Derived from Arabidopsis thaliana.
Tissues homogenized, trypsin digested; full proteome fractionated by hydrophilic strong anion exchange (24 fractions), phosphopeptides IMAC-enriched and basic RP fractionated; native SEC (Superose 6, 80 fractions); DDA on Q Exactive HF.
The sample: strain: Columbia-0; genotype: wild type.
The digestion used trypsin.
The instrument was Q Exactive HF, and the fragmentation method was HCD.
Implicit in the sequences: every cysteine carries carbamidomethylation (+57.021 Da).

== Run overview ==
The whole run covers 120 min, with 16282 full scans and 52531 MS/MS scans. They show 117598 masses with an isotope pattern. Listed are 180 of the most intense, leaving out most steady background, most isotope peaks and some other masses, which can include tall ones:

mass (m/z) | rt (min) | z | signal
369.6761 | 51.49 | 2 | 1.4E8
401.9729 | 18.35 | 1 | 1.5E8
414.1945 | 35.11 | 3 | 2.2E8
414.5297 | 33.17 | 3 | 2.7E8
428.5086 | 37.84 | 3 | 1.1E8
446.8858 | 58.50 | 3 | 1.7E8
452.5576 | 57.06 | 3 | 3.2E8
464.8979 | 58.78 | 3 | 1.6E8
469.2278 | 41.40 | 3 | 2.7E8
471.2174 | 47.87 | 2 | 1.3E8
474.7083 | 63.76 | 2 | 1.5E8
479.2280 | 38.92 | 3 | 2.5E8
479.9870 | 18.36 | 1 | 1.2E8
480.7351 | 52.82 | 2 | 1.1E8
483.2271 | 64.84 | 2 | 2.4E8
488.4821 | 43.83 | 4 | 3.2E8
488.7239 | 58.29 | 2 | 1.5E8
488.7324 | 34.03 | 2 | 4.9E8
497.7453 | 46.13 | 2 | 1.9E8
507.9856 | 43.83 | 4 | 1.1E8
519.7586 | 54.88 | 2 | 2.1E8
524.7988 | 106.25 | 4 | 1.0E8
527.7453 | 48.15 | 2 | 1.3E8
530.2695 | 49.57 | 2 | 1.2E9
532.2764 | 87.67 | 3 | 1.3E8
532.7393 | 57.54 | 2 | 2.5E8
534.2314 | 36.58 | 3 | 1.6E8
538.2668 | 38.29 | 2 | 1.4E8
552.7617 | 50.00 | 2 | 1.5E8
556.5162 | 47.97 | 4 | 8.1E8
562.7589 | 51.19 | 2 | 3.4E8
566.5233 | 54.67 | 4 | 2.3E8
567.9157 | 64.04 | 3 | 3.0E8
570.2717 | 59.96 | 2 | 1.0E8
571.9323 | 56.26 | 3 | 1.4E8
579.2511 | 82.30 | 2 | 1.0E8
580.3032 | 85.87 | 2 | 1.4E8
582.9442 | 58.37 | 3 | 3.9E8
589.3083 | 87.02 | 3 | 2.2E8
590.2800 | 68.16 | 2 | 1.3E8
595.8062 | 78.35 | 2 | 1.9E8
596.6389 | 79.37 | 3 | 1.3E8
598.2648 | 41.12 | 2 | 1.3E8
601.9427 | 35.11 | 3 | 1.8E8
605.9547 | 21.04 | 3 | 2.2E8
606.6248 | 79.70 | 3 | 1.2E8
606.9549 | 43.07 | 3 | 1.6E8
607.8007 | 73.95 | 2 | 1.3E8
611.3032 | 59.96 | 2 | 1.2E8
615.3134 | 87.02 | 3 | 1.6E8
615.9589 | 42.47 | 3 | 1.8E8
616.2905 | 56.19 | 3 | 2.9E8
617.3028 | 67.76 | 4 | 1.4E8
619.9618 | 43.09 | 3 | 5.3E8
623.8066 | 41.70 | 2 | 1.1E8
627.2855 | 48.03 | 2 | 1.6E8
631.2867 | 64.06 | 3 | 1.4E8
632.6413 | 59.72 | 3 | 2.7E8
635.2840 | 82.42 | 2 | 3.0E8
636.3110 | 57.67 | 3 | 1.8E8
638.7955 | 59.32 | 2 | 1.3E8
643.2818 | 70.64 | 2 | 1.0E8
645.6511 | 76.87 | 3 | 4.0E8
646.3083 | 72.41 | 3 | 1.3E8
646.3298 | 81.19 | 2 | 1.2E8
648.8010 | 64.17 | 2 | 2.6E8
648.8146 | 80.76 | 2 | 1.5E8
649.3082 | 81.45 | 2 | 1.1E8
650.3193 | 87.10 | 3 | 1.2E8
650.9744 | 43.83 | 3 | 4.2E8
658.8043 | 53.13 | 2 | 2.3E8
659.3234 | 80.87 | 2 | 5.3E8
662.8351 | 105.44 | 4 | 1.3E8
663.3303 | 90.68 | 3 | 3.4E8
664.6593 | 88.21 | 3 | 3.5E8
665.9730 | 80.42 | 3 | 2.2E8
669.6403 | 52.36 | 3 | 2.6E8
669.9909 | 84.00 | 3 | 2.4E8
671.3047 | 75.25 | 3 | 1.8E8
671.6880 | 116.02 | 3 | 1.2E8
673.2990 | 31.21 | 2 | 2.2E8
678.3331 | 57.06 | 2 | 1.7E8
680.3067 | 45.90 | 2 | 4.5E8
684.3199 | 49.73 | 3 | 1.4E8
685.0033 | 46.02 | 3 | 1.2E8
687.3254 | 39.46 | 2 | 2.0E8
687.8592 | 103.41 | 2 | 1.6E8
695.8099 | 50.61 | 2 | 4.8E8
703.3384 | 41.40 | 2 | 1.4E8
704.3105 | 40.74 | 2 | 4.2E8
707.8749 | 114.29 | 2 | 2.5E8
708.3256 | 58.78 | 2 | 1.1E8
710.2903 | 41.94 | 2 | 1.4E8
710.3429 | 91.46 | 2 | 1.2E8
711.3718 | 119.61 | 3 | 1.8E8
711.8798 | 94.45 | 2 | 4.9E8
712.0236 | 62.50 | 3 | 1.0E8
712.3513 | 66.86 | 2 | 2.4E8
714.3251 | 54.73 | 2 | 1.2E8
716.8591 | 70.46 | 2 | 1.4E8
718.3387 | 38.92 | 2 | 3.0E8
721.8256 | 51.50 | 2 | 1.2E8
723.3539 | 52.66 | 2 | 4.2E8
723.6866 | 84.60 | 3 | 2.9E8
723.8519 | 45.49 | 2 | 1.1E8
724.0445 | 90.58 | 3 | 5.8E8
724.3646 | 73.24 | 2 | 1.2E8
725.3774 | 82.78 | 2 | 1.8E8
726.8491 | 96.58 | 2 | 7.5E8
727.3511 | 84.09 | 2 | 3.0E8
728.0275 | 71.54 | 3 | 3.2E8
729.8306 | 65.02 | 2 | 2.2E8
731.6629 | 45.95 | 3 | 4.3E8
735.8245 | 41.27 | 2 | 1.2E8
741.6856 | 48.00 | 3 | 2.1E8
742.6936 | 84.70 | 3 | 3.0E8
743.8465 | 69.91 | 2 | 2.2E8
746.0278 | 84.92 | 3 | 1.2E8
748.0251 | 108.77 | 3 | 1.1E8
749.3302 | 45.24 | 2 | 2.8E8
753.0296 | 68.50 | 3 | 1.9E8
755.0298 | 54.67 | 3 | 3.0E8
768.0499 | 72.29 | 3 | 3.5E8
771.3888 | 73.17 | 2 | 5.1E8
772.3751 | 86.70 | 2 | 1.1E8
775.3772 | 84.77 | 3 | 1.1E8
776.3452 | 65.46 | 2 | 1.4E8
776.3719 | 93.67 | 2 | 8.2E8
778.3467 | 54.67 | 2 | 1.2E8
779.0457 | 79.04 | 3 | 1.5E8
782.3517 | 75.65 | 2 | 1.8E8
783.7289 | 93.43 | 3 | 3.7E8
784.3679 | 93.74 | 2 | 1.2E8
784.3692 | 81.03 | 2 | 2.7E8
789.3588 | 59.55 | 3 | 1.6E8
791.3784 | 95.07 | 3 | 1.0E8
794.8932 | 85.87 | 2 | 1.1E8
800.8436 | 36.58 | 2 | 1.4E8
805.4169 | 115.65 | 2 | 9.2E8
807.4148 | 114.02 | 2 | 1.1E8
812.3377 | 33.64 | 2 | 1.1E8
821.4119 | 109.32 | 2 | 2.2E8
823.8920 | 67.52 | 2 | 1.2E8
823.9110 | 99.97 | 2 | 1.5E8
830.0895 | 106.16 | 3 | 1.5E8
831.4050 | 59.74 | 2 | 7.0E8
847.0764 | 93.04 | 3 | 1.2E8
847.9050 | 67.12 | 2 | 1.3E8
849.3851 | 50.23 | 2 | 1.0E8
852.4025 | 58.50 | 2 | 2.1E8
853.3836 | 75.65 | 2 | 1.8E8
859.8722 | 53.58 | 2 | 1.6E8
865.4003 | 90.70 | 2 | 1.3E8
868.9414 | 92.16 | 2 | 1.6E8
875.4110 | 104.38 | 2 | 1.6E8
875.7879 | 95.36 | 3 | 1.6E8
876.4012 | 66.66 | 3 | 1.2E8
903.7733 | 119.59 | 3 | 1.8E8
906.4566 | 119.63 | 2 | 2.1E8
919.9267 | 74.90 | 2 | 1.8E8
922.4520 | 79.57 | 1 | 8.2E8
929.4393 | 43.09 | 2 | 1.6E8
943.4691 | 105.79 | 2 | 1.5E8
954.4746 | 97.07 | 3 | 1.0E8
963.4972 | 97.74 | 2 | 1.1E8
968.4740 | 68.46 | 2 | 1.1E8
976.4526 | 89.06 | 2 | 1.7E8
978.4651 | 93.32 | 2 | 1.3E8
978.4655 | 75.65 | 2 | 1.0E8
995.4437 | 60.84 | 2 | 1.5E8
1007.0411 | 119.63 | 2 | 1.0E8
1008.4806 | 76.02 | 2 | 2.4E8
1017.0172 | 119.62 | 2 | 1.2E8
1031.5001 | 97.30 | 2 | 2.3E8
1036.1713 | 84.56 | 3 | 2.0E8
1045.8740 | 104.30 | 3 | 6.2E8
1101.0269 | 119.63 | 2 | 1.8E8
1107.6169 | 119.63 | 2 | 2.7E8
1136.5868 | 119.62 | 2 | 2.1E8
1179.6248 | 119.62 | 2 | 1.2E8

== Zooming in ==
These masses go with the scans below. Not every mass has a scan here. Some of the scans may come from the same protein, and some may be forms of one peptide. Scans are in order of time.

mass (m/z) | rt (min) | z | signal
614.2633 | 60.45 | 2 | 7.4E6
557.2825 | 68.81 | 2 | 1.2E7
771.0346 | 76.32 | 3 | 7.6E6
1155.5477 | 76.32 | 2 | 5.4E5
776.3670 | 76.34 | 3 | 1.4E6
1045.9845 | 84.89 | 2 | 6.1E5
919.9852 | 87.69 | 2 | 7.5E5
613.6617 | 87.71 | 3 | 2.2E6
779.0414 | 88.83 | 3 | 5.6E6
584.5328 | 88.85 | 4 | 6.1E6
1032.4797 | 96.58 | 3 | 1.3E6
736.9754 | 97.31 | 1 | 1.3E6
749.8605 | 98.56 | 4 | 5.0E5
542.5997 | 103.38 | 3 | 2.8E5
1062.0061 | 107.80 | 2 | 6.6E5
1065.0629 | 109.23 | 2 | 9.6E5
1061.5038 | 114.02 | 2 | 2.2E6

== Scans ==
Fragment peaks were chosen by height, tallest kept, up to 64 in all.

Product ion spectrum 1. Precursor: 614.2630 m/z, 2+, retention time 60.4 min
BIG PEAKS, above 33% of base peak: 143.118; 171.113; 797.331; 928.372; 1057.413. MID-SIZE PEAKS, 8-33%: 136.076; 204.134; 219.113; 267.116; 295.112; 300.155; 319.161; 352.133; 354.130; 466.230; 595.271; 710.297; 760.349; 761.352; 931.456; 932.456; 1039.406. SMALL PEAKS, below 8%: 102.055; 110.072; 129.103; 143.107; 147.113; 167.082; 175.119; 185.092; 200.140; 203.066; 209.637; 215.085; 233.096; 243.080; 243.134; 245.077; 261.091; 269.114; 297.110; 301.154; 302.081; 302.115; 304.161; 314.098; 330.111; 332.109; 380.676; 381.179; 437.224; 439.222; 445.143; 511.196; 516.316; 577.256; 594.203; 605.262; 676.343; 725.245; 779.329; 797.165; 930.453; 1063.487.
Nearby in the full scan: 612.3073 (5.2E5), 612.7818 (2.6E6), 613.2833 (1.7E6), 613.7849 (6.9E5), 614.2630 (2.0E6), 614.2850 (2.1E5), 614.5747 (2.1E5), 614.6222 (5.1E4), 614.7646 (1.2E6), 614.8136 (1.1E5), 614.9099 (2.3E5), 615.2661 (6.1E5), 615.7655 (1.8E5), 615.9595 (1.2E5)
Fragment assignments:
imm E 102.055
y1-18 129.103
a2 143.118
y1 147.113
b2 171.113
internal-SD 203.066
y2 204.134
internal-EM-28 233.096
internal-EM-18 243.080
internal-IE 243.134
internal-DE 245.077
internal-EM 261.091
b3 300.155
y3-18 301.154
internal-SDE-18 314.098
y3 319.161
internal-SDE 332.109
y4 466.230
y5-18 577.256
y5 595.271
p-18^2 605.262
y6 710.297
y7 797.331
y8 928.372
y9-18 1039.406
y9 1057.413
Proposed peptide: GIEMSDEFDGK - confident, 99%
Source protein: Midasin (MDN1, A0A1P8AUY4)

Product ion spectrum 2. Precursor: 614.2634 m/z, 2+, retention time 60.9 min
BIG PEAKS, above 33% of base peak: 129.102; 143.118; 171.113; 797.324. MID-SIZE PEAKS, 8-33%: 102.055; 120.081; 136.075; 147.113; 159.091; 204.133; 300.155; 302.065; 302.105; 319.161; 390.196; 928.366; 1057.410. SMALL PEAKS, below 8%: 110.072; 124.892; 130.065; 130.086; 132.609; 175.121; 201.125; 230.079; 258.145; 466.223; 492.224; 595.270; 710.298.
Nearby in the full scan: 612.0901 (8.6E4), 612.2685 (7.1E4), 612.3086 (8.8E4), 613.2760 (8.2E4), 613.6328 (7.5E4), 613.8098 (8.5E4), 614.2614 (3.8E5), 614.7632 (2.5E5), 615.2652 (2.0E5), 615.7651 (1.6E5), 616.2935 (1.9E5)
The same precursor as scan 1. Recurring here: that scan's y2, y3, y4, y5, y6, y7, y8 and y9.
Fragment assignments:
imm E 102.055
imm F 120.081
y1-18 129.102
y1-17 130.086
a2 143.118
y1 147.113
b2 171.113
y2 204.133
b3 300.155
y3 319.161
y4 466.223
y5 595.270
y6 710.298
y7 797.324
y8 928.366
y9 1057.410
Proposed peptide: GIEMSDEFDGK - confident, 99%
Source protein: Midasin (MDN1, A0A1P8AUY4)

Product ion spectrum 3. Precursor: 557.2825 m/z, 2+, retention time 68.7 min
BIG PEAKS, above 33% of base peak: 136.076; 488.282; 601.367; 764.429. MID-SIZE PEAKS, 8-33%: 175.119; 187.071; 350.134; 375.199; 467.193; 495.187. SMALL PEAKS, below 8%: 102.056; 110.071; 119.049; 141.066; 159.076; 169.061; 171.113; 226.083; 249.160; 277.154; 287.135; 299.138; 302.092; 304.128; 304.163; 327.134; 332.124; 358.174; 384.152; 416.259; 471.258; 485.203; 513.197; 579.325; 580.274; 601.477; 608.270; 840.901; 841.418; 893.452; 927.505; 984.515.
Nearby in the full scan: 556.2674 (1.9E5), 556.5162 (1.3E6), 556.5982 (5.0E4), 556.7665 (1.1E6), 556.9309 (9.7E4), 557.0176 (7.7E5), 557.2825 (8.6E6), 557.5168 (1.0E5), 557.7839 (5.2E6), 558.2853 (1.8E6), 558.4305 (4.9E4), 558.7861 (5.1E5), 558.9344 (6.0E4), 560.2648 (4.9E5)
Fragment assignments:
a1 102.056
imm Y 136.076
a2 159.076
b2-18 169.061
y1 175.119
b2 187.071
internal-YI-28 249.160
internal-YI 277.154
y2-17 287.135
internal-YY-28 299.138
y2 304.163
internal-YY 327.134
b3-18 332.124
b3 350.134
y3-17 358.174
y3 375.199
y4-17 471.258
a4 485.203
y4 488.282
b4-18 495.187
b4 513.197
y5 601.367
b5-18 608.270
y6 764.429
y8 984.515
Proposed peptide: EGYYILAER - confident, 99%
Source protein: Midasin (MDN1, A0A1P8AUY4)

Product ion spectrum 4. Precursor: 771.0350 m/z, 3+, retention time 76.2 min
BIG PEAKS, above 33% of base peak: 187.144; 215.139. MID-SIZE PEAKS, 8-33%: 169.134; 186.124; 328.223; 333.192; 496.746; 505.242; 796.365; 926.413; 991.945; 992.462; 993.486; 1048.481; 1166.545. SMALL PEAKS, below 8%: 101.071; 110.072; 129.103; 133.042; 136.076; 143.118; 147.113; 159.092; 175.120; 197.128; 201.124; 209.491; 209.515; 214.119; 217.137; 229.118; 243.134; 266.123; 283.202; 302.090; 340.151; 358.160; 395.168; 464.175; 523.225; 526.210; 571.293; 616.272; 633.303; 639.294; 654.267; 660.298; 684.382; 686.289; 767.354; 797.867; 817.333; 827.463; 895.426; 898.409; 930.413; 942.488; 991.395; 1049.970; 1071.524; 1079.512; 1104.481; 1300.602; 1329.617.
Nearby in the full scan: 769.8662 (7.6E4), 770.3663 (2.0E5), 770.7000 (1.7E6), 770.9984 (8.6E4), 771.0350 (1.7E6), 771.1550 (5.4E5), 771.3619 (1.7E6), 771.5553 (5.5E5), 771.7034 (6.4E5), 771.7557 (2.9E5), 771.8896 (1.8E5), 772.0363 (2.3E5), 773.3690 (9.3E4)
Fragment assignments:
imm Q 101.071
imm H 110.072
y1-18 129.103
imm Y 136.076
y1 147.113
imm W 159.092
a2 187.144
b2-18 197.128
b2 215.139
internal-HQ 266.123
b3 328.223
y2 333.192
internal-EHQ 395.168
internal-YQGD 464.175
y8^2 496.746
y4 505.242
y5-17 616.272
y5 633.303
internal-PVYQGD 660.298
y6 796.365
y13^2 797.867
y7 895.426
y16^2 926.413
y17^2 991.945
y18^2 1048.481
y9 1079.512
y10 1166.545
b12-18 1300.602
y11 1329.617
Proposed peptide: TLLMGAEHQYSSPVYQGDWK isolated at M+1 - confident, 99%
Source protein: Midasin (MDN1, A0A1P8AUY4)

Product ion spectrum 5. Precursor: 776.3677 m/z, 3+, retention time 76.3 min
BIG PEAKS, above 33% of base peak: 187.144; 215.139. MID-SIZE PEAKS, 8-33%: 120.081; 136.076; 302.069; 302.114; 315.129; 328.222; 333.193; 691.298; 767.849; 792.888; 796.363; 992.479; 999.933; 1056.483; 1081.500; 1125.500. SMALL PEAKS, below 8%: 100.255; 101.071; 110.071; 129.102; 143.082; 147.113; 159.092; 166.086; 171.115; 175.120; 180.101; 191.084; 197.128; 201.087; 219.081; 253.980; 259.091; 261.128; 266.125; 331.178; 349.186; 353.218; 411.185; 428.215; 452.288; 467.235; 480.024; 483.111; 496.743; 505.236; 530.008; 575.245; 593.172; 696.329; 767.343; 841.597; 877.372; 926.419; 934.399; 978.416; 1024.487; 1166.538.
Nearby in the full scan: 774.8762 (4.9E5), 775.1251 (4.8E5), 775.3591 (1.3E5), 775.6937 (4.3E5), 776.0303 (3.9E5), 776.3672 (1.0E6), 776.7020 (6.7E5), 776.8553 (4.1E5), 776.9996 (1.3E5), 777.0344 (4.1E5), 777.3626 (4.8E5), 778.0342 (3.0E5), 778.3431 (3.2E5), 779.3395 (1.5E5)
Fragment assignments:
imm Q 101.071
imm H 110.071
y1-18 129.102
imm Y 136.076
y1 147.113
imm W 159.092
a2 187.144
b2-18 197.128
internal-AE 201.087
b2 215.139
internal-LM(ox) 261.128
internal-HQ 266.125
internal-DW 302.114
b3 328.222
y2 333.193
y8^2 496.743
y4 505.236
y6 796.363
y16^2 926.419
y8 992.479
y17^2 999.933
y18^2 1056.483
b19-18^2 1081.500
y10 1166.538
Proposed peptide: TLLM(ox)GAEHQYSSPVYQGDWK isolated at M+1 - fairly confident, 90%
Source protein: Midasin (MDN1, A0A1P8AUY4)

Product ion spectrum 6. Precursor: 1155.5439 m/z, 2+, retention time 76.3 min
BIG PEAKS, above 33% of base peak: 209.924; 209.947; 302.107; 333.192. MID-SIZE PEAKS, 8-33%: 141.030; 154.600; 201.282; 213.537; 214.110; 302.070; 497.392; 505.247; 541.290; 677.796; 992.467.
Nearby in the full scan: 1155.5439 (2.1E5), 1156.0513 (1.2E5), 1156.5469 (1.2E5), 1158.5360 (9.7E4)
Fragment assignments:
y2 333.192
y4 505.247
y8 992.467
Proposed peptide: TLLMGAEHQYSSPVYQGDWK - tentative, 60%
Source protein: Midasin (MDN1, A0A1P8AUY4), if the peptide is right

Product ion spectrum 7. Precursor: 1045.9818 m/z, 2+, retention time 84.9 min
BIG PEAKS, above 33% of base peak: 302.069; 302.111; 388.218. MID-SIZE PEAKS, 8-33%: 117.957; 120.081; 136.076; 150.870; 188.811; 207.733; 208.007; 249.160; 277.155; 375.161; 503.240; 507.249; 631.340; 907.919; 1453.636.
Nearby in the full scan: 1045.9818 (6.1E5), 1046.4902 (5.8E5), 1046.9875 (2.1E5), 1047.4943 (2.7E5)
Fragment assignments:
imm F 120.081
imm Y 136.076
a2 249.160
b2 277.155
y4 388.218
y5 503.240
y6 631.340
y16^2 907.919
y13 1453.636
Proposed peptide: YIFTIDDDCFVAKDPSGK - fairly confident, 90%
Source protein: UDP-arabinopyranose mutase 2 (RGP2, Q9LFW1) (or a close relative)

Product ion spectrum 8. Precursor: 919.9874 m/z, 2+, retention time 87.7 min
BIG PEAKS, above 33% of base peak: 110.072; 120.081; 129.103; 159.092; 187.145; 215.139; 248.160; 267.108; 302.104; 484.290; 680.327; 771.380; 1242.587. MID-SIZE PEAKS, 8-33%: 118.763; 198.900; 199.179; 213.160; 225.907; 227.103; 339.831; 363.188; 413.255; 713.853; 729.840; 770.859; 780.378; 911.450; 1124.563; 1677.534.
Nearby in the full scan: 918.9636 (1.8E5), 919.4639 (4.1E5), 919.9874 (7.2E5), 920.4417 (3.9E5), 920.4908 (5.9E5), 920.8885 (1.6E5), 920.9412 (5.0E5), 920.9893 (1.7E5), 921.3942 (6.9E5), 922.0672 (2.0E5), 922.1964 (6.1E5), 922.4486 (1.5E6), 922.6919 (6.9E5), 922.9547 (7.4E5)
Fragment assignments:
imm H 110.072
y1-18 129.103
imm W 159.092
a2 199.179
y2 248.160
y3 363.188
b3 413.255
b4 484.290
y14^2 713.853
y12 1242.587
Proposed peptide: LLWAIDAHASELGVDTK - fairly confident, 90%
Source protein: Midasin (MDN1, A0A1P8AUY4)

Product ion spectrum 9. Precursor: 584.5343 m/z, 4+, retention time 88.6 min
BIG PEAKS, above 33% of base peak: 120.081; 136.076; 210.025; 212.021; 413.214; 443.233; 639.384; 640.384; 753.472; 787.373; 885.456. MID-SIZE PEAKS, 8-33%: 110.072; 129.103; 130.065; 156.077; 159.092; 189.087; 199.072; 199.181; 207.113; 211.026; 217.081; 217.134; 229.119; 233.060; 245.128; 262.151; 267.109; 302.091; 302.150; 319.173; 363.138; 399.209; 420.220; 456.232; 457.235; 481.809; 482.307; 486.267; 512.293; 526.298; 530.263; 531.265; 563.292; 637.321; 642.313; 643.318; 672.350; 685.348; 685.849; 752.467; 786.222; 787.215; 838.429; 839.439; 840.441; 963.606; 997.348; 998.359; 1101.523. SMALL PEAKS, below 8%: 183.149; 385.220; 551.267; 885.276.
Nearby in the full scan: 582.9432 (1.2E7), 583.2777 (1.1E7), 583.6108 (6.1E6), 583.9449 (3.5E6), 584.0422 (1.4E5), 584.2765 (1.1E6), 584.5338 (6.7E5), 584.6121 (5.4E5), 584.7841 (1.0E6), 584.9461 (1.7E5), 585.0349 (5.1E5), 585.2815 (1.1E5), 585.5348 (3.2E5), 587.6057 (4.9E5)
Fragment assignments:
imm H 110.072
imm F 120.081
imm W 159.092
y2-17 245.128
y2 262.151
b3 385.220
y3 399.209
y7^2 443.233
b4 486.267
y4 512.293
y9^2 551.267
b5 672.350
b6 787.373
y7 885.456
y9 1101.523
Proposed peptide: RLDTWDVNSFSEPFEIHSR - confident, 99%
Source protein: Midasin (MDN1, A0A1P8AUY4)
Likely co-fragmented peptide: DTYPFGLDPVWHGSR, charge 3, m/z 582.95; its peaks: b2 217.081, y3 319.173, y4 456.232, y5 642.313, y7 838.429

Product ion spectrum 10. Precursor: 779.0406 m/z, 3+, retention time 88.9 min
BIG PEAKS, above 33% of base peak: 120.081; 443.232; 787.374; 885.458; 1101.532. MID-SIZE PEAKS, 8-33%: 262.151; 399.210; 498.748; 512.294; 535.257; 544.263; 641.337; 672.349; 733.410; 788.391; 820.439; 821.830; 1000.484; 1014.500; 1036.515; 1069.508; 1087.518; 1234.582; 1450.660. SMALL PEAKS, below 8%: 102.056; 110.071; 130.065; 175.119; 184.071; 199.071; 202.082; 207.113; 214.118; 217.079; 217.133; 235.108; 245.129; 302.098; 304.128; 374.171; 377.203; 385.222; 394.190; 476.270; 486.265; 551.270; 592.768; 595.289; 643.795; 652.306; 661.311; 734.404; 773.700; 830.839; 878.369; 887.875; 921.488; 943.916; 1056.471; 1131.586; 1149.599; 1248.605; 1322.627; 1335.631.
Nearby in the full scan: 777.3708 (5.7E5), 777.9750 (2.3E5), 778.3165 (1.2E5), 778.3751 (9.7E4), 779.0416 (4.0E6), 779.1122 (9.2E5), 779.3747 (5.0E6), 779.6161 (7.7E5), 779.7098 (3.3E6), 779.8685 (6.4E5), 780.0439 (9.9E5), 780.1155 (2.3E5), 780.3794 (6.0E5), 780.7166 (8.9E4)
The same neutral mass as scan 9, at another charge and at about the same time. The peaks in common include scan 9's b6, y2, y3, y4, y7, y7^2, y9 and y9^2.
Fragment assignments:
imm E 102.056
imm H 110.071
imm F 120.081
y1 175.119
internal-NS-18 184.071
internal-NS 202.082
internal-SF-28 207.113
internal-VN 214.118
internal-PF-28 217.133
internal-SF 235.108
internal-PF 245.129
y2 262.151
internal-EPF 374.171
b3 385.222
b6^2 394.190
y3 399.210
y7^2 443.232
b4 486.265
y8-18^2 498.748
y4 512.294
b9-18^2 535.257
b9^2 544.263
y9^2 551.270
y5 641.337
b11-18^2 652.306
b11^2 661.311
b5 672.349
b6 787.374
y7 885.458
b8 1000.484
y8 1014.500
b9-18 1069.508
b9 1087.518
y9 1101.532
b10 1234.582
y10 1248.605
y11 1335.631
b12 1450.660
Proposed peptide: RLDTWDVNSFSEPFEIHSR - confident, 99%
Source protein: Midasin (MDN1, A0A1P8AUY4)

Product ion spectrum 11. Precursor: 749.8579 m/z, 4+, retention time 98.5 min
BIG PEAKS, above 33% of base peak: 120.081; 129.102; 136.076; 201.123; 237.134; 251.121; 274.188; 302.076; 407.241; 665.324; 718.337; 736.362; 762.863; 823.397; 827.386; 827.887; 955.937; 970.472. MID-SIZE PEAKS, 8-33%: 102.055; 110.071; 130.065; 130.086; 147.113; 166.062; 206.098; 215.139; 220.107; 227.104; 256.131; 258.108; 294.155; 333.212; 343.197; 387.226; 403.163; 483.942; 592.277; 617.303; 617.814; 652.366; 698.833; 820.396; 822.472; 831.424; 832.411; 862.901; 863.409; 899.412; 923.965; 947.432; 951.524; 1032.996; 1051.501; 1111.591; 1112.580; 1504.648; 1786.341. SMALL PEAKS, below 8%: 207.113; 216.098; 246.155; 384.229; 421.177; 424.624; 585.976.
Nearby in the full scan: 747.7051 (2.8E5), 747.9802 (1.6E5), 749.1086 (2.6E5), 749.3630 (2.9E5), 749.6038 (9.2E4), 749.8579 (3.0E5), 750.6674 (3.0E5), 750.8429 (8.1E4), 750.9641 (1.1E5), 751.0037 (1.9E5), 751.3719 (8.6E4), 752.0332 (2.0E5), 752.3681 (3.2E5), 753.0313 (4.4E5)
Fragment assignments:
imm E 102.055
imm H 110.071
imm F 120.081
y1-18 129.102
y1-17 130.086
imm Y 136.076
y1 147.113
b2 237.134
internal-QE 258.108
b3 294.155
y3 333.212
b4 407.241
b12^2 617.303
y6 665.324
b13^2 698.833
y7 736.362
b14^2 762.863
y8 823.397
b15^2 827.386
b15^2 M+1 827.887
b16^2 862.901
b16^2 M+1 863.409
b18-17^2 947.432
b18^2 955.937
y9 970.472
Proposed peptide: VHGLPSYDGHAVYQEAADIFSASNMSVK isolated at M+3 - confident, 99%
Source protein: Midasin (MDN1, A0A1P8AUY4)

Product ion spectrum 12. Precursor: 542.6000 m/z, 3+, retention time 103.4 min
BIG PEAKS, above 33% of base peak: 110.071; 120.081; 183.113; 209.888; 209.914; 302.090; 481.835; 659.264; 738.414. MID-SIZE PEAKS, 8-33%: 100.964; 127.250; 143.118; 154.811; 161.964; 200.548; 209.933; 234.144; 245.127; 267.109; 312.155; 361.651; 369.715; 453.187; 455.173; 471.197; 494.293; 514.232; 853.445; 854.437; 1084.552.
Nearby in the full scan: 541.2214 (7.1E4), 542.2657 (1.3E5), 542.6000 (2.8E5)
Fragment assignments:
imm H 110.071
imm F 120.081
y2 234.144
internal-PF 245.127
b2 267.109
y6^2 369.715
b4 455.173
y4 494.293
b6 659.264
y6 738.414
y7 853.445
Proposed peptide: HEGMFGIDPFFISK isolated at M+1 - confident, 99%
Source protein: Midasin (MDN1, A0A1P8AUY4)

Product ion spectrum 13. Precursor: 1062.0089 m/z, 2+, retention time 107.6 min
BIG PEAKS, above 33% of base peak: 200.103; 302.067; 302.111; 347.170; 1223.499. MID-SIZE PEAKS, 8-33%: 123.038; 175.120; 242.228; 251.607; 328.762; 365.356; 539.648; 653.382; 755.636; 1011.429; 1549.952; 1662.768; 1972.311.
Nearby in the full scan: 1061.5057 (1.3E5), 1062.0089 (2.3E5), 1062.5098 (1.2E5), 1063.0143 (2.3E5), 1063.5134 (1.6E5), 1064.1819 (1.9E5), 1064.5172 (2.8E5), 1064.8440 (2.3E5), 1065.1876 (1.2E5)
Fragment assignments:
y1 175.120
b2 200.103
b3 347.170
y9 1011.429
y11 1223.499
Proposed peptide: AQFLPLLDPDLM(ox)DGASDMR isolated at M+2 - tentative, 60% or AQFLPLLDPDLMDGASDM(ox)R isolated at M+2 - doubtful, 30%
Same sequence; the site is what is uncertain.
Source protein: Midasin (MDN1, A0A1P8AUY4)

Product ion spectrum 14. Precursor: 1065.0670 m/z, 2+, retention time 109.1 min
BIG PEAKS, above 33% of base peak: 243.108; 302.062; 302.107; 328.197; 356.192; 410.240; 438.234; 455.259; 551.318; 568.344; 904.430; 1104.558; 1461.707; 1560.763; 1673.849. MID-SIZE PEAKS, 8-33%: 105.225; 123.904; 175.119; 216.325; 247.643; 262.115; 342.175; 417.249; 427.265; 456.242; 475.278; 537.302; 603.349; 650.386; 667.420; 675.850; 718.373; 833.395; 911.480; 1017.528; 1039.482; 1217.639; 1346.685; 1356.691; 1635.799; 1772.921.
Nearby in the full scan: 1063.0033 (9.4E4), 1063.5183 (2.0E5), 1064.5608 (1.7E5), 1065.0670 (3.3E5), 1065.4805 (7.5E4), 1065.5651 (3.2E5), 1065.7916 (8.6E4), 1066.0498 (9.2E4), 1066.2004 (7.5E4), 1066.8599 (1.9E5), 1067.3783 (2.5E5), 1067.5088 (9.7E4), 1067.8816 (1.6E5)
Fragment assignments:
y1 175.119
b3 243.108
a4 328.197
b4 356.192
y3 417.249
a5 427.265
b5-17 438.234
b5 455.259
b6-17 551.318
b6 568.344
y5 603.349
b7-17 650.386
b7 667.420
y6 718.373
y7 833.395
y8 904.430
b9 911.480
y9 1017.528
y10 1104.558
y11 1217.639
y12 1346.685
y13 1461.707
y14 1560.763
y15 1673.849
y16 1772.921
Proposed peptide: AGNIVLVDEISLADDSVLER isolated at M+1 - confident, 99%
Source protein: Midasin (MDN1, A0A1P8AUY4)

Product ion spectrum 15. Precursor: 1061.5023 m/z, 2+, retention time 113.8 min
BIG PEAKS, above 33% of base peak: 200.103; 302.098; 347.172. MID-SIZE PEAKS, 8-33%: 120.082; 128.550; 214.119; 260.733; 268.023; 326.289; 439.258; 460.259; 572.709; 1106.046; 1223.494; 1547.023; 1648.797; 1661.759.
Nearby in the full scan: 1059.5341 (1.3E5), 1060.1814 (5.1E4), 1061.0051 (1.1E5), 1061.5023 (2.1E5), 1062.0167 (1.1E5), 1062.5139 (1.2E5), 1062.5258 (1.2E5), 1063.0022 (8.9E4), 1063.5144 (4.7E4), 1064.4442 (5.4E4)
Fragment assignments:
imm F 120.082
b2 200.103
b3 347.172
internal-PLLD 439.258
b4 460.259
y11 1223.494
y15 1661.759
Proposed peptide: AQFLPLLDPDLM(ox)DGASDMR isolated at M+1 - doubtful, 35% or AQFLPLLDPDLMDGASDM(ox)R isolated at M+1 - doubtful, 20%
Same sequence; the site is what is uncertain.
Source protein: Midasin (MDN1, A0A1P8AUY4), if the peptide is right

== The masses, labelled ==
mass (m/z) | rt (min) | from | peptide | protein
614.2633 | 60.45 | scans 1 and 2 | GIEMSDEFDGK | MDN1
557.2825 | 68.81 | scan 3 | EGYYILAER | MDN1
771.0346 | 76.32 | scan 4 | TLLMGAEHQYSSPVYQGDWK isolated at M+1 | MDN1
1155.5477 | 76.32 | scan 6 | TLLMGAEHQYSSPVYQGDWK (uncertain) | MDN1, if the peptide is right
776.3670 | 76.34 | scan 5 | TLLM(ox)GAEHQYSSPVYQGDWK isolated at M+1 | MDN1
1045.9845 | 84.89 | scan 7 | YIFTIDDDCFVAKDPSGK | RGP2 (or a close relative)
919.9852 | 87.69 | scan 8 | LLWAIDAHASELGVDTK | MDN1
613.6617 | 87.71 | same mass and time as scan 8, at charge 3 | LLWAIDAHASELGVDTK | MDN1
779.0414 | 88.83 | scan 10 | RLDTWDVNSFSEPFEIHSR | MDN1
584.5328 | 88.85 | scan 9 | RLDTWDVNSFSEPFEIHSR | MDN1
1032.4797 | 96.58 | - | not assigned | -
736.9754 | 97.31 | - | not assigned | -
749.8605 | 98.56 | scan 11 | VHGLPSYDGHAVYQEAADIFSASNMSVK isolated at M+3 | MDN1
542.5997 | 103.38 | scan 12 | HEGMFGIDPFFISK isolated at M+1 | MDN1
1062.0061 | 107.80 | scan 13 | AQFLPLLDPDLM(ox)DGASDMR isolated at M+2 (site uncertain) | MDN1
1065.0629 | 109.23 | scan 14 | AGNIVLVDEISLADDSVLER isolated at M+1 | MDN1
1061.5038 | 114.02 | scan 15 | AQFLPLLDPDLM(ox)DGASDMR isolated at M+1 (only a guess) | MDN1, if the peptide is right

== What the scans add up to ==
- Scans 1, 2, 3, 4, 5, 8, 9, 10, 11, 12, 13 and 14: 9 peptides of Midasin (MDN1, A0A1P8AUY4). These scans cover residues 320-338, 567-594, 1291-1299, 1513-1532, 1735-1748, 3008-3024, 3965-3983, 4025-4044 and 4599-4609 of its 5400 residues. Scans 6 and 15 may belong here too.